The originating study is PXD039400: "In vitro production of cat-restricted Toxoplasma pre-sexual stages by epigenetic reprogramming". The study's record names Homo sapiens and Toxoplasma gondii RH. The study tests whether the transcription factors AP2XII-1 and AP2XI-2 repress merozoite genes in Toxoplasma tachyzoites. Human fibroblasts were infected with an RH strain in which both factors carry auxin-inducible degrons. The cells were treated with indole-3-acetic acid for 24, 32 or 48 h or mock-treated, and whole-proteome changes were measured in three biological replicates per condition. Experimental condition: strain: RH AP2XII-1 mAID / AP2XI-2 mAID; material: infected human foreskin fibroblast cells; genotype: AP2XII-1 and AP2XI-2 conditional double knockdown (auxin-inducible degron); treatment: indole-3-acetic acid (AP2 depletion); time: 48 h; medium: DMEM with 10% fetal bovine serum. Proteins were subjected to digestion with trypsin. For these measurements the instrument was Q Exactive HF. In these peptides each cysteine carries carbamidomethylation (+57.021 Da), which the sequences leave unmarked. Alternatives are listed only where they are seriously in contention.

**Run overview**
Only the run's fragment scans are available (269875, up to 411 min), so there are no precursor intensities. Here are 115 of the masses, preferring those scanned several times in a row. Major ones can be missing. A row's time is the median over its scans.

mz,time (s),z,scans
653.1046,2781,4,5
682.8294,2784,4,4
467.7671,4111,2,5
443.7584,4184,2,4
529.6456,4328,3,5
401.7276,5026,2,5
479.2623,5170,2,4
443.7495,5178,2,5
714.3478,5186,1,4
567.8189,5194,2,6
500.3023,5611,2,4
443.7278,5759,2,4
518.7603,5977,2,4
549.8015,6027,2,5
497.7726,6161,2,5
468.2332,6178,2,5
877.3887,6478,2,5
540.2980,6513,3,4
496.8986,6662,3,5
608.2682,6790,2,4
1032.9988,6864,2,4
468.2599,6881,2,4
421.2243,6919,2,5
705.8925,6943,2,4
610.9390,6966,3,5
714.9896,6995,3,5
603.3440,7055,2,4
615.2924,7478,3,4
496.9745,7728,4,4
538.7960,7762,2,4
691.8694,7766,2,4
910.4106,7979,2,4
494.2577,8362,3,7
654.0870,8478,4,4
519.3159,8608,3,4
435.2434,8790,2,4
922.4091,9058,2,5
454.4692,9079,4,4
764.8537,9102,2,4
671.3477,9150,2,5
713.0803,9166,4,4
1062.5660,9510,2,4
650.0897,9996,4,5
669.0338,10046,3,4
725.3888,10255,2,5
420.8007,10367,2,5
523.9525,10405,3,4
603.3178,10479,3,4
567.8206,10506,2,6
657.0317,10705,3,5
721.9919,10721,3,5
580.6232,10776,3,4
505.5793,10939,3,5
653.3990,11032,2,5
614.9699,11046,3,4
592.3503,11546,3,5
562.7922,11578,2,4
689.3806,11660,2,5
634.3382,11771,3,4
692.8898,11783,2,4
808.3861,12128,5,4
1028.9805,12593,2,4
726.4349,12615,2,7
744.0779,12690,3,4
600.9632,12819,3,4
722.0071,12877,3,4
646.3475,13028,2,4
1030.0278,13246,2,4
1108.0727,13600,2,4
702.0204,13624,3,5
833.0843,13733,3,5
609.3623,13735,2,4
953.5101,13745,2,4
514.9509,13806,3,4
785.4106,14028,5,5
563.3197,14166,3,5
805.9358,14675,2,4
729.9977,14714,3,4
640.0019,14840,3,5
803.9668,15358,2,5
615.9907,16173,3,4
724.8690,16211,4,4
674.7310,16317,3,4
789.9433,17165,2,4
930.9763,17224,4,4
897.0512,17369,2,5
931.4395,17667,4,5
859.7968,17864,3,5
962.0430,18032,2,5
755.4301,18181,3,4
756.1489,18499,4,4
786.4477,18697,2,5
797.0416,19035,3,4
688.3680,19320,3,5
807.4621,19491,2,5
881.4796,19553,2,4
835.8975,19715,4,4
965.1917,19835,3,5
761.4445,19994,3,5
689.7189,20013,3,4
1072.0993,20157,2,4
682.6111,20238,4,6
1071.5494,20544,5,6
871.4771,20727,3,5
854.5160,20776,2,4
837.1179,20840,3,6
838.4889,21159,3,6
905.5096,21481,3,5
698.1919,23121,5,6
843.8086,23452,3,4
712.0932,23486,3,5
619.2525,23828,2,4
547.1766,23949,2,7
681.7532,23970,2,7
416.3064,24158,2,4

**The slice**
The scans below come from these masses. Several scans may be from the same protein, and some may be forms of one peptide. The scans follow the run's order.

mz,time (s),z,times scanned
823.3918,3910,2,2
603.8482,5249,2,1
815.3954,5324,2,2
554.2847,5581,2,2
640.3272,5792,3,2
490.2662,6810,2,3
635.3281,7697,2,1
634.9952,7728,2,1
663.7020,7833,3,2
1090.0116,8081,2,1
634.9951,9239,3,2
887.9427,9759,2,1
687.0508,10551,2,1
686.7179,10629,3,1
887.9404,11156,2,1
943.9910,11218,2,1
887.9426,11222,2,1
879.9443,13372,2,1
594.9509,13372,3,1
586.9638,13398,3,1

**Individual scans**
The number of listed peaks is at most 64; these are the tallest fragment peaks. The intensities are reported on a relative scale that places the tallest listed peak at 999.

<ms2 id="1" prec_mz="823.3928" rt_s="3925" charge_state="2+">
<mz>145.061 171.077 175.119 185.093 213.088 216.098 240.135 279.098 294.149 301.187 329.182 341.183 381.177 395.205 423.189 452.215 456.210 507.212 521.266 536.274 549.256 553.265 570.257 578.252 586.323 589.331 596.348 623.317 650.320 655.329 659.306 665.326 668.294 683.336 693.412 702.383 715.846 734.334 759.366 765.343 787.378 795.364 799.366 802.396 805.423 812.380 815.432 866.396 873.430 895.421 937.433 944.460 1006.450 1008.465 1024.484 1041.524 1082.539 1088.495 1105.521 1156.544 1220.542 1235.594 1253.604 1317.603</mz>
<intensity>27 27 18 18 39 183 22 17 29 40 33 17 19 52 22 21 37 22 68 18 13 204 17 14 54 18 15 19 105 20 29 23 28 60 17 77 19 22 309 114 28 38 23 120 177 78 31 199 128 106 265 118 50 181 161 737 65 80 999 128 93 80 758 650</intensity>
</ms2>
Hits:
#1 SGALPDPAATDNLEM[Oxidation]K [0.99]
Interpreted peaks: y10+ (1105.52), y12-CH4SO+ (1253.60), y10-CH4SO+ (1041.52), y12+ (1317.60), y8+ (937.43), y10++ (553.27), y7+ (866.40), b3+ (216.10), y9+ (1008.47), y11-CH4SO+ (1156.54), y8-CH4SO+ (873.43), y7-CH4SO+ (802.40), y6+ (765.34), y5+ (650.32), y11+ (1220.54), y10-NH3+ (1088.50), y10-CH4SO++ (521.27), y5-CH4SO+ (586.32), a4+ (301.19), internal PD (213.09), internal PAATD (456.21), b4+ (329.18), y12++ (659.31), y2+ (294.15), b2+ (145.06), y3+ (423.19), internal PAA (240.14), internal PDPAA (452.22), y13++ (715.85), internal PDPA (381.18), internal PD-CO (185.09), y4+ (536.27), internal PAATDN (570.26), internal PAAT (341.18)

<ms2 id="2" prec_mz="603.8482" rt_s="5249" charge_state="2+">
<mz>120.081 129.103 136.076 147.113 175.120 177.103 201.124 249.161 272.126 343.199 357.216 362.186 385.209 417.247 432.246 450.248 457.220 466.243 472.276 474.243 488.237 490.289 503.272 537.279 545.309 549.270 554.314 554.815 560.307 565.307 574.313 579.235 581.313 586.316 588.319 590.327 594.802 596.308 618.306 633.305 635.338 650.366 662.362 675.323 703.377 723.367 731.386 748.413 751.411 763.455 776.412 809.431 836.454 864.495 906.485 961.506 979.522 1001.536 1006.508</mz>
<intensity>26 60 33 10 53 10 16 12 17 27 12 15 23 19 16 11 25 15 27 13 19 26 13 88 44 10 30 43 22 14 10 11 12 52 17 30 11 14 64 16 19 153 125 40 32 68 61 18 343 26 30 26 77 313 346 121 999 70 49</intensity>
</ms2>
Hits:
#1 VKDLTLSAFGR [0.99]
Interpreted peaks: y9+ (979.52), y7+ (751.41), y8+ (864.50), y6+ (650.37), y9-H2O+ (961.51), y5+ (537.28), y1+ (175.12), y10-H2O++ (545.31), y10++ (554.31), b3+ (343.20), imm(F) (120.08), internal LS (201.12), y3-NH3+ (362.19), internal KDL (357.22), y4+ (450.25)
Looks chimeric with: GFYIYQEGVK, charge 2, m/z 602.31; its peaks: y1+ (147.11), y4+ (432.25), y5+ (560.31), y6+ (723.37), y7+ (836.45)

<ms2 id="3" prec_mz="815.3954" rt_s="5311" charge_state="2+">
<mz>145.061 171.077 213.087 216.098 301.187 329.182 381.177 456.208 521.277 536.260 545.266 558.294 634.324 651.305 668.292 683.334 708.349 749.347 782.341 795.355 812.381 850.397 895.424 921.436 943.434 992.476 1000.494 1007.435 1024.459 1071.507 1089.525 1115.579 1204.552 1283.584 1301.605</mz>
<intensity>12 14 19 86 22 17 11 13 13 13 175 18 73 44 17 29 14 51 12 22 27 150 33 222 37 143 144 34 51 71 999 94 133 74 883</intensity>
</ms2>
Compared with scan 1, this peptide measures about 15.99 Da lighter. Recurring here: that scan's b2+, b3+ and b4+. Shifted by that mass: that scan's y5+ to 634.32, y6+ to 749.35, y7+ to 850.40, y8+ to 921.44, y9+ to 992.48.
Hits:
#1 SGALPDPAATDNLEMK [0.99]
Interpreted peaks: y10+ (1089.53), y12+ (1301.61), y8+ (921.44), y10++ (545.27), y7+ (850.40), y9+ (992.48), y11+ (1204.55), b3+ (216.10), y12-H2O+ (1283.58), y5+ (634.32), y10-H2O+ (1071.51), y6+ (749.35), y12++ (651.31), a4+ (301.19), internal PD (213.09), b4+ (329.18), internal PAATD (456.21), y10-H2O++ (536.26), b2+ (145.06), internal PDPA (381.18)

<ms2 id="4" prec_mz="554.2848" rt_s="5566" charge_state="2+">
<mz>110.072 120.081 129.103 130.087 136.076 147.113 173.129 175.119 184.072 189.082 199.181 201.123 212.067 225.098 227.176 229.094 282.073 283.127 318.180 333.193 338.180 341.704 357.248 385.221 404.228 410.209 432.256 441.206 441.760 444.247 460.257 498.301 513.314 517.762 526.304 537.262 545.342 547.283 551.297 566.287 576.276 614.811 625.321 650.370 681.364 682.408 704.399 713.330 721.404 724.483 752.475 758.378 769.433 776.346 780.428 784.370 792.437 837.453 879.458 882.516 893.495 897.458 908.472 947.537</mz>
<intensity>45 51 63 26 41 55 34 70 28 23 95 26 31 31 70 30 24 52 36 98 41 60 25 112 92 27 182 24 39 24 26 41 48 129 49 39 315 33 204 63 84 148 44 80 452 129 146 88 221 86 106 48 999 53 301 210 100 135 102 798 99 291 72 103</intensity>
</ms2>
Hits:
#1 NNSAAVFAWK [0.90]
Interpreted peaks: y6+ (721.40), y4+ (551.30), y8+ (879.46), y7+ (792.44), y2+ (333.19), y3+ (404.23), y5+ (650.37), y1-H2O+ (129.10), y1+ (147.11), imm(F) (120.08), b2-NH3+ (212.07), b2+ (229.09), y1-NH3+ (130.09)

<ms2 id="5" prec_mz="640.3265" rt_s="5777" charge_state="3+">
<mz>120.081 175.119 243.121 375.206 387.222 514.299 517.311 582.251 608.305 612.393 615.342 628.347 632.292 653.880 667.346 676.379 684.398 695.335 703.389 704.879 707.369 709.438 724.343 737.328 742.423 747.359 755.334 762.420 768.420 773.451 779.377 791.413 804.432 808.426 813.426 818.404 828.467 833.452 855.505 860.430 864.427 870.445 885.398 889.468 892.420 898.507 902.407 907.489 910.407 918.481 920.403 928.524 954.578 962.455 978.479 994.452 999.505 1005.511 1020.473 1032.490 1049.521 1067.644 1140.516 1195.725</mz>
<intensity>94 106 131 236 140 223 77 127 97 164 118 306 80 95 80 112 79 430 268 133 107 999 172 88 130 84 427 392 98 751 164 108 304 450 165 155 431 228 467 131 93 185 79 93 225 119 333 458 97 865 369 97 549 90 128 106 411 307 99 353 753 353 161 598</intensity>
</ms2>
Hits:
#1 KEIELAEGEM[Oxidation]PGLM[Oxidation]ALR [0.90]
Interpreted peaks: y7-CH4SO+ (709.44), y9+ (1049.52), b9+ (999.51), y9-NH3+ (1032.49), b8+ (870.45), b7+ (813.43), y7++ (387.22), y6+ (676.38), y1+ (175.12), b16-NH3++ (864.43), b6+ (684.40)

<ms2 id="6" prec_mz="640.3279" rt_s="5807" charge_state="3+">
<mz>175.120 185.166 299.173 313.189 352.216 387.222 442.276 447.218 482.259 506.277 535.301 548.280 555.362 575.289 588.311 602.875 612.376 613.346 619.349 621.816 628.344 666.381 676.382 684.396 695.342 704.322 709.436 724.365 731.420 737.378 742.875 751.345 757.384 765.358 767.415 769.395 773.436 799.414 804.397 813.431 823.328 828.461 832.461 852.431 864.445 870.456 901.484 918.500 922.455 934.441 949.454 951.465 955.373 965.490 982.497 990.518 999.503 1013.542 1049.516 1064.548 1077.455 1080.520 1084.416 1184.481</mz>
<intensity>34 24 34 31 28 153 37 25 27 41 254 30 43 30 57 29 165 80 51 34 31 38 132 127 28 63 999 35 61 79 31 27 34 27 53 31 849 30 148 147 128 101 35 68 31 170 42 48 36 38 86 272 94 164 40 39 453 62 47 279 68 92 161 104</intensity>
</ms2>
Same precursor as scan 5. Recurring here: scan 5's b6+, b7+, b8+, b9+, y1+, y6+, y7++ and y9+.
Hits:
#1 KEIELAEGEM[Oxidation]PGLM[Oxidation]ALR [0.99]
Interpreted peaks: y7-CH4SO+ (709.44), y7+ (773.44), b9+ (999.50), b8+ (870.46), y7++ (387.22), b7+ (813.43), y6+ (676.38), b6+ (684.40), y9+ (1049.52), y5-CH4SO+ (555.36), y4+ (506.28), b6-H2O+ (666.38), y4-CH4SO+ (442.28), y1+ (175.12), b4-H2O+ (482.26)

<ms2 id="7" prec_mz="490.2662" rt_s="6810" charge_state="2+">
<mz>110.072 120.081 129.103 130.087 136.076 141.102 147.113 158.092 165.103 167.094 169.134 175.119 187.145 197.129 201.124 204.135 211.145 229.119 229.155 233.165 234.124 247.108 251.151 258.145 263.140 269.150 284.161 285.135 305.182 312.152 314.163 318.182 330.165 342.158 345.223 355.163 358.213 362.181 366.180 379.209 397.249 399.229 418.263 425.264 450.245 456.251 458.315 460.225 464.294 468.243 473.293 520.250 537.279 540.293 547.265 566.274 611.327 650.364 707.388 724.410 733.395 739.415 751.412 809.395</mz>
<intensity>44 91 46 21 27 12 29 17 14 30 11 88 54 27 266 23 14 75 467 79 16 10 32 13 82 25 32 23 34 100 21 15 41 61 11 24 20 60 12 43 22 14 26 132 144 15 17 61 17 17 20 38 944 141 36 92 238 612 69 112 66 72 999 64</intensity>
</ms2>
Against scan 2, this peptide measures about 227.16 Da lighter. Recurring here: that scan's y1+, y4+, y5+, y6+ and y7+.
Hits:
#1 DLTLSAFGR [0.99]
Interpreted peaks: y7+ (751.41), y5+ (537.28), y6+ (650.36), a2+ (201.12), y4+ (450.25), b3-H2O+ (312.15), imm(F) (120.08), y1+ (175.12), b2+ (229.12), y7-H2O+ (733.40), y3-NH3+ (362.18), y3+ (379.21), b3+ (330.17), y5-NH3+ (520.25), y1-NH3+ (158.09)

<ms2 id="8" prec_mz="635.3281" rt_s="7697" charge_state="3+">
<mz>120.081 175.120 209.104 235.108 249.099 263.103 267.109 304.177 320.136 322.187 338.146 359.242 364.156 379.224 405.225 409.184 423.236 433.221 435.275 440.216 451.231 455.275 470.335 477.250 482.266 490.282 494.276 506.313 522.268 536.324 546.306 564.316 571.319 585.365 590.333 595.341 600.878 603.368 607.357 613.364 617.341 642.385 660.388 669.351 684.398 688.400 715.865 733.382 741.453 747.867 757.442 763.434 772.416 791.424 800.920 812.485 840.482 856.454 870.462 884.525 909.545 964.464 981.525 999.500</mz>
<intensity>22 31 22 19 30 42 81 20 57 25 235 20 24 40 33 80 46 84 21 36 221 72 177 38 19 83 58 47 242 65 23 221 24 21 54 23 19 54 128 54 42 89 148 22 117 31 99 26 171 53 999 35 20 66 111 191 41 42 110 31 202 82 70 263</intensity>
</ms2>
Hits:
#1 KEIELAEGEM[Oxidation]PGLMALR via the M+1 peak [0.99]
Interpreted peaks: y7+ (757.44), b9+ (999.50), y6+ (660.39), b6+ (684.40), b8+ (870.46), y4+ (490.28), y5+ (603.37), b5+ (613.36), y8-CH4SO+ (840.48), y7++ (379.22), y1+ (175.12), y6-NH3++ (322.19), b5-H2O+ (595.34), a5+ (585.37), y3+ (359.24), b4-H2O+ (482.27)

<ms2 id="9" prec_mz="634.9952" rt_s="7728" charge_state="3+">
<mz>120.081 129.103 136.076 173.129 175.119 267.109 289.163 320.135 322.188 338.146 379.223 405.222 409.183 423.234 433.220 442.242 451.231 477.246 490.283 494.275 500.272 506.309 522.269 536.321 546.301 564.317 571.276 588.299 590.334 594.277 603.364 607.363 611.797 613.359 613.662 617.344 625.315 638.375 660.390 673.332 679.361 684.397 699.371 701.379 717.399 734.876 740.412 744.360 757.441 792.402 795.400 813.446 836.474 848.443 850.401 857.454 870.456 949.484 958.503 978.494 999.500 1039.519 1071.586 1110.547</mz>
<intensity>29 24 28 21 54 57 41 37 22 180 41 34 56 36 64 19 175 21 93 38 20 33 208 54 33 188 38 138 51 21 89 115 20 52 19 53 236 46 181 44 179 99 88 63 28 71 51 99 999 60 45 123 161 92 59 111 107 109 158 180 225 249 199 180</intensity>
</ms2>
Compared with scan 5, this peptide measures about 15.99 Da lighter. Recurring here: scan 5's b6+, b7+, b8+, b9+ and y1+. Moved by the same mass, divided by the ion's charge: scan 5's y6+ to 660.39, y7++ to 379.22.
Hits:
#1 KEIELAEGEM[Oxidation]PGLMALR [0.99]
Interpreted peaks: y7+ (757.44), b9+ (999.50), y6+ (660.39), b7+ (813.45), b8+ (870.46), b6+ (684.40), y4+ (490.28), y5+ (603.36), y1+ (175.12), b5+ (613.36), y7-NH3+ (740.41), y7++ (379.22), y6-NH3++ (322.19), b4+ (500.27), p-CH4SO+++ (613.66)

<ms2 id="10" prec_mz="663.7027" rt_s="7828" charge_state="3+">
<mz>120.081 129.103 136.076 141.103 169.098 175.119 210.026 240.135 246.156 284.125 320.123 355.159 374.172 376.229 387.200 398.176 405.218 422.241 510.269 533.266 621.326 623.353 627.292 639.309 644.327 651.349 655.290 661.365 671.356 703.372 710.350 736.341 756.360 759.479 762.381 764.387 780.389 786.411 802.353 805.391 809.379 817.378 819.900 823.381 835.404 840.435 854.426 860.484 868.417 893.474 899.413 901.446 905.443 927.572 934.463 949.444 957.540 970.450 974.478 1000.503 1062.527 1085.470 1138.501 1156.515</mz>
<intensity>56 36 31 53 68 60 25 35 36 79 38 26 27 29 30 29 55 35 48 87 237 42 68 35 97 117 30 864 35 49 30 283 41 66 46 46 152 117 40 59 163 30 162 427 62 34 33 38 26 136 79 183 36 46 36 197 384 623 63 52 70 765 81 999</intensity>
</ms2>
Hits:
#1 KKELLFPAINVNDCVTK [0.90]
Interpreted peaks: y8+ (949.44), y9+ (1062.53), b6+ (759.48), y7+ (835.40), imm(F) (120.08), b8+ (927.57), b2++ (129.10)
Looks chimeric with: APADFSDMMLAR, charge 2, m/z 662.81; its peaks: b2+ (169.10), y1+ (175.12), b3+ (240.14), y2+ (246.16), y5+ (621.33), y7+ (823.38), y8+ (970.45), y10+ (1156.52)

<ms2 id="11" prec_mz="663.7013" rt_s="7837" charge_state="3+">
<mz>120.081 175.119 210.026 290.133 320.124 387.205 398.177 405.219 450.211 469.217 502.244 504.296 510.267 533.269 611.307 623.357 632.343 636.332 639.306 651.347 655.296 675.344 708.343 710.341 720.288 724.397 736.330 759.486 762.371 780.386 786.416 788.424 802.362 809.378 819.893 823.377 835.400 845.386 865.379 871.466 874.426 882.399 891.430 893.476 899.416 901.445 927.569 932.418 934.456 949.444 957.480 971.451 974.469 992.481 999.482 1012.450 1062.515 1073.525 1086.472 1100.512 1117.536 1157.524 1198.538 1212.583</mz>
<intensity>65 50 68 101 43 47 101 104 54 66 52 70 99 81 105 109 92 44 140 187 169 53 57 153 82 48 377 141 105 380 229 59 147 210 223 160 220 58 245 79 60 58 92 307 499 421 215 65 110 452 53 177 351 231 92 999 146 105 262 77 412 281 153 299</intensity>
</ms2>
Same precursor as scan 10 and at about the same time. The peaks in common include scan 10's b6+, b8+, y7+, y8+ and y9+.
Hits:
#1 KKELLFPAINVNDCVTK [0.90]
Interpreted peaks: y8+ (949.44), y6+ (736.33), y7+ (835.40), b8+ (927.57), y9+ (1062.52), b6+ (759.49), b15++ (871.47), imm(F) (120.08), y8-NH3+ (932.42)

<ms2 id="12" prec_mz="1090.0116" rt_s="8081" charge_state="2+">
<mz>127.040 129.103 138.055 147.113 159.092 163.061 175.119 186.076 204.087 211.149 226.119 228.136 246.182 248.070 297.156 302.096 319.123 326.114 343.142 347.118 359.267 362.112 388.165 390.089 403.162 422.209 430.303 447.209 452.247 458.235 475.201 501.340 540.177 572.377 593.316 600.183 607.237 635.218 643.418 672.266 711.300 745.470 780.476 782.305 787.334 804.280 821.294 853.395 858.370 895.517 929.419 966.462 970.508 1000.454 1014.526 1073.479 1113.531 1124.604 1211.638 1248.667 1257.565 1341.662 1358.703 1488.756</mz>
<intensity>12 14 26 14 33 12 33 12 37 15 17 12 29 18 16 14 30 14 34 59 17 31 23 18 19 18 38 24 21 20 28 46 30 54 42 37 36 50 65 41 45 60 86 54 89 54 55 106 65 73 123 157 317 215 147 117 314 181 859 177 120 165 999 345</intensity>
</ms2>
Hits:
#1 WCSCNIFSTQDHAAAAIVK [0.99]
Interpreted peaks: y13+ (1358.70), y12+ (1211.64), y11+ (1124.60), y8+ (780.48), y7+ (643.42), b2+ (347.12), b6-NH3+ (804.28), y6+ (572.38), y5+ (501.34), y4+ (430.30), imm(W) (159.09), internal SCN (362.11), a2+ (319.12), y2+ (246.18), internal SCNI (475.20), internal CNI (388.17), internal CS (248.07), y3+ (359.27), y1+ (147.11), y1-H2O+ (129.10), internal NI (228.14)

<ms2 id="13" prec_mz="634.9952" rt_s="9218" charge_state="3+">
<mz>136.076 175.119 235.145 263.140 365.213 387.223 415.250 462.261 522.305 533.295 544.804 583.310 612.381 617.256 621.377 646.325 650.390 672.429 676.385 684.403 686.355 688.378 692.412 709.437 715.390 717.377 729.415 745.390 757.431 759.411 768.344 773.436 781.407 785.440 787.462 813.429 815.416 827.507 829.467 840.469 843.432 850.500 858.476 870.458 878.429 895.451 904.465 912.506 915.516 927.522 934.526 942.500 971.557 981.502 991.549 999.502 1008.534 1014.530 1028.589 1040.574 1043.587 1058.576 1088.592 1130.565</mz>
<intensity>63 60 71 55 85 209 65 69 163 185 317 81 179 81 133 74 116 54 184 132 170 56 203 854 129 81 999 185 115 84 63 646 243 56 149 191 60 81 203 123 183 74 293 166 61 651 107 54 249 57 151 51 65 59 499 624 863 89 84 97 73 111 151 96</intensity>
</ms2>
The same precursor as scan 9, but 25 min later. A modification may sit on another residue here, which would move the fragments between the two sites. The peaks in common include that scan's b6+, b7+, b8+, b9+ and y1+.
Hits:
#1 KEIELAEGEMPGLM[Oxidation]ALR [0.90]
Interpreted peaks: y7-CH4SO+ (709.44), y7+ (773.44), b9+ (999.50), y7++ (387.22), b7+ (813.43), y6+ (676.39), y6-CH4SO+ (612.38), b8+ (870.46), b6+ (684.40), y8+ (904.47), y1+ (175.12), b9-H2O+ (981.50), a7+ (785.44)

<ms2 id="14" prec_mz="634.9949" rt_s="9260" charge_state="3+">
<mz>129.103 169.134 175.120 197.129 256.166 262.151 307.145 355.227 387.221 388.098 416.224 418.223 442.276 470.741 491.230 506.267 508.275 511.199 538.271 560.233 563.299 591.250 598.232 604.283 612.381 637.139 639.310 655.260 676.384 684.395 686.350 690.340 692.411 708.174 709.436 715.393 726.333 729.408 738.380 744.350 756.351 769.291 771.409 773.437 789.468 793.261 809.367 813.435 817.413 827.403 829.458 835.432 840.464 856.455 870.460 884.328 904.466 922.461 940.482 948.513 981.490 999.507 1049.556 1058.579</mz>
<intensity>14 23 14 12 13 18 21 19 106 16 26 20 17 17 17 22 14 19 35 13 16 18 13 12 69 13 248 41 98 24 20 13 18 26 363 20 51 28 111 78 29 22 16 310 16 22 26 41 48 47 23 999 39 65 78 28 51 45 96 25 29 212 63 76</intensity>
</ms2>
Same precursor as scan 9, but 26 min later. A modification may sit on another residue here, which would move the fragments between the two sites. Recurring here: that scan's b6+, b7+, b8+, b9+ and y1+.
Hits:
#1 KEIELAEGEMPGLM[Oxidation]ALR [0.98]
Interpreted peaks: y7-CH4SO+ (709.44), y7+ (773.44), b9+ (999.51), y7++ (387.22), y6+ (676.38), b8+ (870.46), y6-CH4SO+ (612.38), b7+ (813.44), b9-H2O+ (981.49), b6+ (684.40), y4-CH4SO+ (442.28), y1+ (175.12)

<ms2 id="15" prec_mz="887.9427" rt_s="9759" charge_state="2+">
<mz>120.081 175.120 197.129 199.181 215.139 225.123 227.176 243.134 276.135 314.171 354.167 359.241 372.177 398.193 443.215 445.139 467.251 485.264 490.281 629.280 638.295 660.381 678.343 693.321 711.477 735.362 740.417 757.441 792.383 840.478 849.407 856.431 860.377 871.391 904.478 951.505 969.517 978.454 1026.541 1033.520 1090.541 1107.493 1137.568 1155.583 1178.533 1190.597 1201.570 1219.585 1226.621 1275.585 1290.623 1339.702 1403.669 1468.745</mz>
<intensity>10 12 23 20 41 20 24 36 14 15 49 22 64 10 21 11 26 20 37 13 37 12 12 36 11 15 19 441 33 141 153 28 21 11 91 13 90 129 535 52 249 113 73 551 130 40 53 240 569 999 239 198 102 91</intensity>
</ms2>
Relative to scan 9, this peptide measures about 128.09 Da lighter. Recurring here: scan 9's y1+, y4+ and y7+. Moved by the same mass: scan 9's b4+ to 372.18 (b3+ here), b5+ to 485.26 (b4+ here).
Hits:
#1 EIELAEGEM[Oxidation]PGLMALR [0.99]
Interpreted peaks: y12-CH4SO+ (1226.62), y11-CH4SO+ (1155.58), y10-CH4SO+ (1026.54), y7+ (757.44), y10+ (1090.54), y11+ (1219.59), y12+ (1290.62), y13-CH4SO+ (1339.70), y8-CH4SO+ (840.48), y14-CH4SO+ (1468.75), y8+ (904.48), y9-CH4SO+ (969.52), b3+ (372.18), y11-H2O+ (1201.57), y9+ (1033.52), b3-H2O+ (354.17), a2+ (215.14), y4+ (490.28), b2+ (243.13), b4-H2O+ (467.25), y3+ (359.24), internal ELAE (443.22), b2-H2O+ (225.12), b4+ (485.26), y7-NH3+ (740.42), internal ELA (314.17), y1+ (175.12)

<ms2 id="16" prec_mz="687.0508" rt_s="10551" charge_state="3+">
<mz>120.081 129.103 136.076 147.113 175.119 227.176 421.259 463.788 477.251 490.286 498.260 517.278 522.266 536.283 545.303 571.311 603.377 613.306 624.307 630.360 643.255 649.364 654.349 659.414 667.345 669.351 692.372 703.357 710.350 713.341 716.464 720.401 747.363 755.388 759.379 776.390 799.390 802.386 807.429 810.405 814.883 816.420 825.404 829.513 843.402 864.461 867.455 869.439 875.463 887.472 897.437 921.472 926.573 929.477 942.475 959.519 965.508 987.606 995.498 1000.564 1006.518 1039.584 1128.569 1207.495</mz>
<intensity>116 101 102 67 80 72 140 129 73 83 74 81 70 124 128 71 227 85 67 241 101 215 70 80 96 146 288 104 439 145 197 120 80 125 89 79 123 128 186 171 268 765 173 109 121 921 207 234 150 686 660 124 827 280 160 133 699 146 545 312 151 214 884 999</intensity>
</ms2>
Hits:
#1 ISGSLHM[Oxidation]TVQTAVLIETLK via the M+2 peak [0.85]
Interpreted peaks: y5+ (603.38), y6+ (716.46), b8-H2O+ (825.40), b9+ (942.48), y9+ (987.61), b8+ (843.40), y1-H2O+ (129.10), b12-NH3++ (613.31), y4+ (490.29), y1+ (147.11)

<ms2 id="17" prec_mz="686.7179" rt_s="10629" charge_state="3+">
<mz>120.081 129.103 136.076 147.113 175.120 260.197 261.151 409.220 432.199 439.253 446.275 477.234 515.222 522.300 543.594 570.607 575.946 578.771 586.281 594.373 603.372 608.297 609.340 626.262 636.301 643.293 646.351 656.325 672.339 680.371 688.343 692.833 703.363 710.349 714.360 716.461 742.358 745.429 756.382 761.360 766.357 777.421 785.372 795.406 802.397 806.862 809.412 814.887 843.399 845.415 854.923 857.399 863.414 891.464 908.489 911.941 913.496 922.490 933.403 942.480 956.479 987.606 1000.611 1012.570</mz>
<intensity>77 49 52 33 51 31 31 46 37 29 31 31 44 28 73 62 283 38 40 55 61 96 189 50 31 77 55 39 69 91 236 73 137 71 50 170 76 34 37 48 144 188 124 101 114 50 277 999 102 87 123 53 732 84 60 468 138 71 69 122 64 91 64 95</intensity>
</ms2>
Hits:
#1 ISGSLHM[Oxidation]TVQTAVLIETLK via the M+1 peak [0.85]
Interpreted peaks: y6+ (716.46), b9+ (942.48), b8+ (843.40), y9+ (987.61), p-H2O+++ (680.37), b7+ (742.36), y5+ (603.37), a7+ (714.36), y1-H2O+ (129.10), b11++ (586.28), y1+ (147.11), y2+ (260.20)

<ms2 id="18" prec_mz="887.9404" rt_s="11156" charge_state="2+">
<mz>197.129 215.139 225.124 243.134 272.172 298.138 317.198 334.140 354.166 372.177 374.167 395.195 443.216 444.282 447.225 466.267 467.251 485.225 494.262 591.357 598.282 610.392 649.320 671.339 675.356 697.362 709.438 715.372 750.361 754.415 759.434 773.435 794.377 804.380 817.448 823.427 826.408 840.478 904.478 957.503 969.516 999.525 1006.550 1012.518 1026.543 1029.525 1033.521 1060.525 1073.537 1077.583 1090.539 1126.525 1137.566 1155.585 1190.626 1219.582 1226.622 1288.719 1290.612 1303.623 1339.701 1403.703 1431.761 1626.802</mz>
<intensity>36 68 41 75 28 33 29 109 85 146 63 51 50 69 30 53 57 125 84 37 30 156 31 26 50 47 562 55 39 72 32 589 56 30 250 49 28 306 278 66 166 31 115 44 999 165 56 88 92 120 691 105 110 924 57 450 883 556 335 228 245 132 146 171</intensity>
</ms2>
Same precursor as scan 15, but 23 min later. A modification may sit on another residue here, which would move the fragments between the two sites. Recurring here: scan 15's b2+, b3+, y8+, y9+, y10+, y11+ and y12+.
Hits:
#1 EIELAEGEMPGLM[Oxidation]ALR [0.99]
Interpreted peaks: y10-CH4SO+ (1026.54), y11-CH4SO+ (1155.59), y12-CH4SO+ (1226.62), y10+ (1090.54), y7+ (773.44), y7-CH4SO+ (709.44), y11+ (1219.58), y12+ (1290.61), y8-CH4SO+ (840.48), y8+ (904.48), y13-CH4SO+ (1339.70), y9-CH4SO+ (969.52), b3+ (372.18), y13+ (1403.70), b3-H2O+ (354.17), b2+ (243.13), a2+ (215.14), b4-H2O+ (467.25), y9+ (1033.52), internal ELAE (443.22), y15++ (823.43), b2-H2O+ (225.12)

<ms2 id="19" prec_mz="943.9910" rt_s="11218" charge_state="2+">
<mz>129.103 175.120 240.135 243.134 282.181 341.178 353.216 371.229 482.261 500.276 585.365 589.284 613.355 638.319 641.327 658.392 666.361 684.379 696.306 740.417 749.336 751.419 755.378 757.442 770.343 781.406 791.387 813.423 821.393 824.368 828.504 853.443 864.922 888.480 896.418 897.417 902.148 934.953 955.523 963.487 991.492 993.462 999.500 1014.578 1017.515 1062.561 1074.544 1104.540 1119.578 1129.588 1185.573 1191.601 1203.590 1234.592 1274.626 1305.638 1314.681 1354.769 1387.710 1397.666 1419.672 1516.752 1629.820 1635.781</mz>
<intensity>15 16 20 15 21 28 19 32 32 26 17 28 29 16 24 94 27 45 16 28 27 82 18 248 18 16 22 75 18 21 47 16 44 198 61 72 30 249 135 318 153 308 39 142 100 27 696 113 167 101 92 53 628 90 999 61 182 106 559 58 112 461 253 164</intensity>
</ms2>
Relative to scan 14, the neutral mass is about 16.00 Da lighter. Recurring here: that scan's b9+ and y1+. Shifted by that mass: that scan's y7+ to 757.44.
Hits:
#1 KEIELAEGEMPGLMALR [0.99]
Interpreted peaks: y12+ (1274.63), y10+ (1074.54), y11+ (1203.59), y13+ (1387.71), y14+ (1516.75), y15+ (1629.82), y7+ (757.44), y8+ (888.48), y9+ (1017.52), y11-H2O+ (1185.57), b9+ (999.50), b3+ (371.23), b4-H2O+ (482.26), b5+ (613.36), y7-NH3+ (740.42), b4+ (500.28), b15-H2O++ (791.39), b2-H2O+ (240.14), b3-H2O+ (353.22), a5+ (585.37), y1+ (175.12), internal EI (243.13)

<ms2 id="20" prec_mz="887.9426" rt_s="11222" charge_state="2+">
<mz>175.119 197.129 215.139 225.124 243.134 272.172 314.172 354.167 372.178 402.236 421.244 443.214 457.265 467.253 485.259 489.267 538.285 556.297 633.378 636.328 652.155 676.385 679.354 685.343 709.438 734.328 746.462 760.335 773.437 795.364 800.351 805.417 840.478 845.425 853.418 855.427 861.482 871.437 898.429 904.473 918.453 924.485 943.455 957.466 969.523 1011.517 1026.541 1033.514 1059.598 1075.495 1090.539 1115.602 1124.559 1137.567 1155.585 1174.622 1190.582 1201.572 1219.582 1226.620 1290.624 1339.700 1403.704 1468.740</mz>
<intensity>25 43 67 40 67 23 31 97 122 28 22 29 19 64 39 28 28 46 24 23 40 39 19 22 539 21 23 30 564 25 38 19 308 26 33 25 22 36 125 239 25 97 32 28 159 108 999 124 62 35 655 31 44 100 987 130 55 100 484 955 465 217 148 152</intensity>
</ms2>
The same precursor as scan 15, but 24 min later. A modification may sit on another residue here, which would move the fragments between the two sites. Recurring here: scan 15's b3+, b4+, y1+, y8+, y9+, y10+, y11+ and y12+.
Hits:
#1 EIELAEGEMPGLM[Oxidation]ALR [0.99]
Interpreted peaks: y10-CH4SO+ (1026.54), y11-CH4SO+ (1155.59), y12-CH4SO+ (1226.62), y10+ (1090.54), y7+ (773.44), y7-CH4SO+ (709.44), y11+ (1219.58), y12+ (1290.62), y8-CH4SO+ (840.48), y8+ (904.47), y13-CH4SO+ (1339.70), y9-CH4SO+ (969.52), y14-CH4SO+ (1468.74), y13+ (1403.70), y9+ (1033.51), b3+ (372.18), y11-H2O+ (1201.57), b3-H2O+ (354.17), b2+ (243.13), a2+ (215.14), b4-H2O+ (467.25), b5+ (556.30), b2-H2O+ (225.12), y6+ (676.39), b4+ (485.26), internal ELA (314.17), internal ELAE (443.21), b5-H2O+ (538.29), y1+ (175.12), b6+ (685.34), a4+ (457.27)

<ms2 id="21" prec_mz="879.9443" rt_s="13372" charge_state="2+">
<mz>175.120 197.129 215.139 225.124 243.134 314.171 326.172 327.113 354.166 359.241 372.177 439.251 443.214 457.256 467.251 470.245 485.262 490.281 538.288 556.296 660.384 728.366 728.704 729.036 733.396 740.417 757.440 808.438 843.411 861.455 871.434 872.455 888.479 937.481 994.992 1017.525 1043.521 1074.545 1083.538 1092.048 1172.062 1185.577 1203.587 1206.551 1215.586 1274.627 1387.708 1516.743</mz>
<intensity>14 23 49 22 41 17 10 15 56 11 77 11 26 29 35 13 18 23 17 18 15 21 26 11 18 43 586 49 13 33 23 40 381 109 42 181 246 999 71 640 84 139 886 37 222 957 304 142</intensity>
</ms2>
Against scan 18, the neutral mass is about 15.99 Da lighter. Recurring here: that scan's b2+ and b3+. Shifted by that mass: that scan's y7+ to 757.44, y8+ to 888.48, y9+ to 1017.53, y10+ to 1074.55, y11+ to 1203.59.
Hits:
#1 EIELAEGEMPGLMALR [0.99]
Interpreted peaks: y10+ (1074.55), y12+ (1274.63), y11+ (1203.59), y7+ (757.44), y8+ (888.48), y13+ (1387.71), y9+ (1017.53), y14+ (1516.74), y11-H2O+ (1185.58), b3+ (372.18), b3-H2O+ (354.17), a2+ (215.14), y7-NH3+ (740.42), b2+ (243.13), b4-H2O+ (467.25), internal ELAE (443.21), y4+ (490.28), p-NH3++ (871.43), b2-H2O+ (225.12), b5+ (556.30), b4+ (485.26), b5-H2O+ (538.29), internal ELA (314.17), y6+ (660.38), y1+ (175.12), internal PGLMA (470.25), y3+ (359.24)

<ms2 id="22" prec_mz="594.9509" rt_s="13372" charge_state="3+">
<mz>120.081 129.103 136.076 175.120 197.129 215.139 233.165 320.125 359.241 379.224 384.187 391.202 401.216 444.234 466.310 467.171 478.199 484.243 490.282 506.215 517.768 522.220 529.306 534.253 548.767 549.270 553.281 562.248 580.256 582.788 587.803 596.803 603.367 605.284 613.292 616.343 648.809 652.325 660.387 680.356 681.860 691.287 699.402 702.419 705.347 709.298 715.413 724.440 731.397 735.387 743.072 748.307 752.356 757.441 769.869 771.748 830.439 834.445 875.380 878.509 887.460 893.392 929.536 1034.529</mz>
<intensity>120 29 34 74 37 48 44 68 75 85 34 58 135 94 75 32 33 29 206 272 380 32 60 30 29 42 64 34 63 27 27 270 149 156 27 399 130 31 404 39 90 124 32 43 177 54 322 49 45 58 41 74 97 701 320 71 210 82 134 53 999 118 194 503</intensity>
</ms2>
Compared with scan 21, this peptide measures about 23.96 Da heavier. Shared peaks include that scan's y1+, y3+, y4+, y6+ and y7+. Moved by the same mass: scan 21's b5+ to 580.26.
Hits:
#1 EIELAEGEMPGLMALR with an aluminium ion in place of three protons (+23.958 Da) (unlocalised) [0.90]
Interpreted peaks: y7+ (757.44), y6+ (660.39), y4+ (490.28), y5+ (603.37), b6-H2O+ (691.29), y7++ (379.22), y3+ (359.24), y1+ (175.12), b7-H2O+ (748.31), b5+ (580.26), b6+ (709.30), a2+ (215.14), b5-H2O+ (562.25), internal E[Cation:Al]LAE (467.17)

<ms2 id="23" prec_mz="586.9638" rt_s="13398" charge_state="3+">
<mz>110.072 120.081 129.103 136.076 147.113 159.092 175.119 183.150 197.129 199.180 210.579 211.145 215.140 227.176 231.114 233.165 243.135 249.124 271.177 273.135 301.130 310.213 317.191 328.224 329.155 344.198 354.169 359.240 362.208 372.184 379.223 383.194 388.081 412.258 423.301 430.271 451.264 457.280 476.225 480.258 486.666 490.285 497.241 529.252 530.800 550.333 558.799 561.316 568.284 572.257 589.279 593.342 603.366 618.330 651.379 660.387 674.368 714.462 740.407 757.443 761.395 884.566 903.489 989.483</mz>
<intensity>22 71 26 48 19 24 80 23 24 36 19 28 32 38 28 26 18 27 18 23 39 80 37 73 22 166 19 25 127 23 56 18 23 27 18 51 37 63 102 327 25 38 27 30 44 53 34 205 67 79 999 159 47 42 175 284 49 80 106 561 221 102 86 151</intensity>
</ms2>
The same neutral mass as scan 21, in a different charge state and at about the same time. Shared peaks include scan 21's b2+, y1+, y3+, y4+, y6+ and y7+.
Hits:
#1 EIELAEGEMPGLMALR [0.90]
Interpreted peaks: y7+ (757.44), y6+ (660.39), y7-NH3+ (740.41), y1+ (175.12), y7++ (379.22), y5+ (603.37), y4+ (490.29), a2+ (215.14), y3+ (359.24), b3-H2O+ (354.17), b2+ (243.14), y2-NH3+ (271.18)

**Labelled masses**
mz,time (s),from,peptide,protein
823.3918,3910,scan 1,SGALPDPAATDNLEM[Oxidation]K,Adenosylhomocysteinase (A0A7J6K055)
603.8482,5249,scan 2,VKDLTLSAFGR,Adenosylhomocysteinase (A0A7J6K055)
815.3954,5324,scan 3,SGALPDPAATDNLEMK,Adenosylhomocysteinase (A0A7J6K055)
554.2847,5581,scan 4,NNSAAVFAWK,Adenosylhomocysteinase (A0A7J6K055)
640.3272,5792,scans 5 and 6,KEIELAEGEM[Oxidation]PGLM[Oxidation]ALR,Adenosylhomocysteinase (A0A7J6K055)
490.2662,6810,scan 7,DLTLSAFGR,Adenosylhomocysteinase (A0A7J6K055)
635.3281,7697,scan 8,KEIELAEGEM[Oxidation]PGLMALR via the M+1 peak,Adenosylhomocysteinase (A0A7J6K055)
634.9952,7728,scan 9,KEIELAEGEM[Oxidation]PGLMALR,Adenosylhomocysteinase (A0A7J6K055)
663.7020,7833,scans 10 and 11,KKELLFPAINVNDCVTK,Adenosylhomocysteinase (A0A7J6K055)
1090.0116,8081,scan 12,WCSCNIFSTQDHAAAAIVK,Adenosylhomocysteinase (A0A7J6K055)
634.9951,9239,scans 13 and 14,KEIELAEGEMPGLM[Oxidation]ALR,Adenosylhomocysteinase (A0A7J6K055)
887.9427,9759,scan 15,EIELAEGEM[Oxidation]PGLMALR,Adenosylhomocysteinase (A0A7J6K055)
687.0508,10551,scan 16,ISGSLHM[Oxidation]TVQTAVLIETLK via the M+2 peak,Adenosylhomocysteinase (A0A7J6K055)
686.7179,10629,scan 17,ISGSLHM[Oxidation]TVQTAVLIETLK via the M+1 peak,Adenosylhomocysteinase (A0A7J6K055)
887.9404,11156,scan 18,EIELAEGEMPGLM[Oxidation]ALR,Adenosylhomocysteinase (A0A7J6K055)
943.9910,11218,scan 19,KEIELAEGEMPGLMALR,Adenosylhomocysteinase (A0A7J6K055)
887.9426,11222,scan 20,EIELAEGEMPGLM[Oxidation]ALR,Adenosylhomocysteinase (A0A7J6K055)
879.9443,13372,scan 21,EIELAEGEMPGLMALR,Adenosylhomocysteinase (A0A7J6K055)
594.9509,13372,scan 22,"EIELAEGEMPGLMALR plus an aluminium ion in place of three protons (+23.958 Da), site not determined",Adenosylhomocysteinase (A0A7J6K055)
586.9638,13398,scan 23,EIELAEGEMPGLMALR,Adenosylhomocysteinase (A0A7J6K055)

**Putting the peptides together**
- Scans 1, 2, 3, 4, 5, 6, 7, 8, 9, 10, 11, 12, 13, 14, 15, 16, 17, 18, 19, 20, 21, 22 and 23: 9 peptides of Adenosylhomocysteinase (TGRH88_044740, A0A7J6K055, Toxoplasma gondii). These scans cover residues 118-145, 159-177, 185-213, 263-278 and 322-338 of its 588 residues.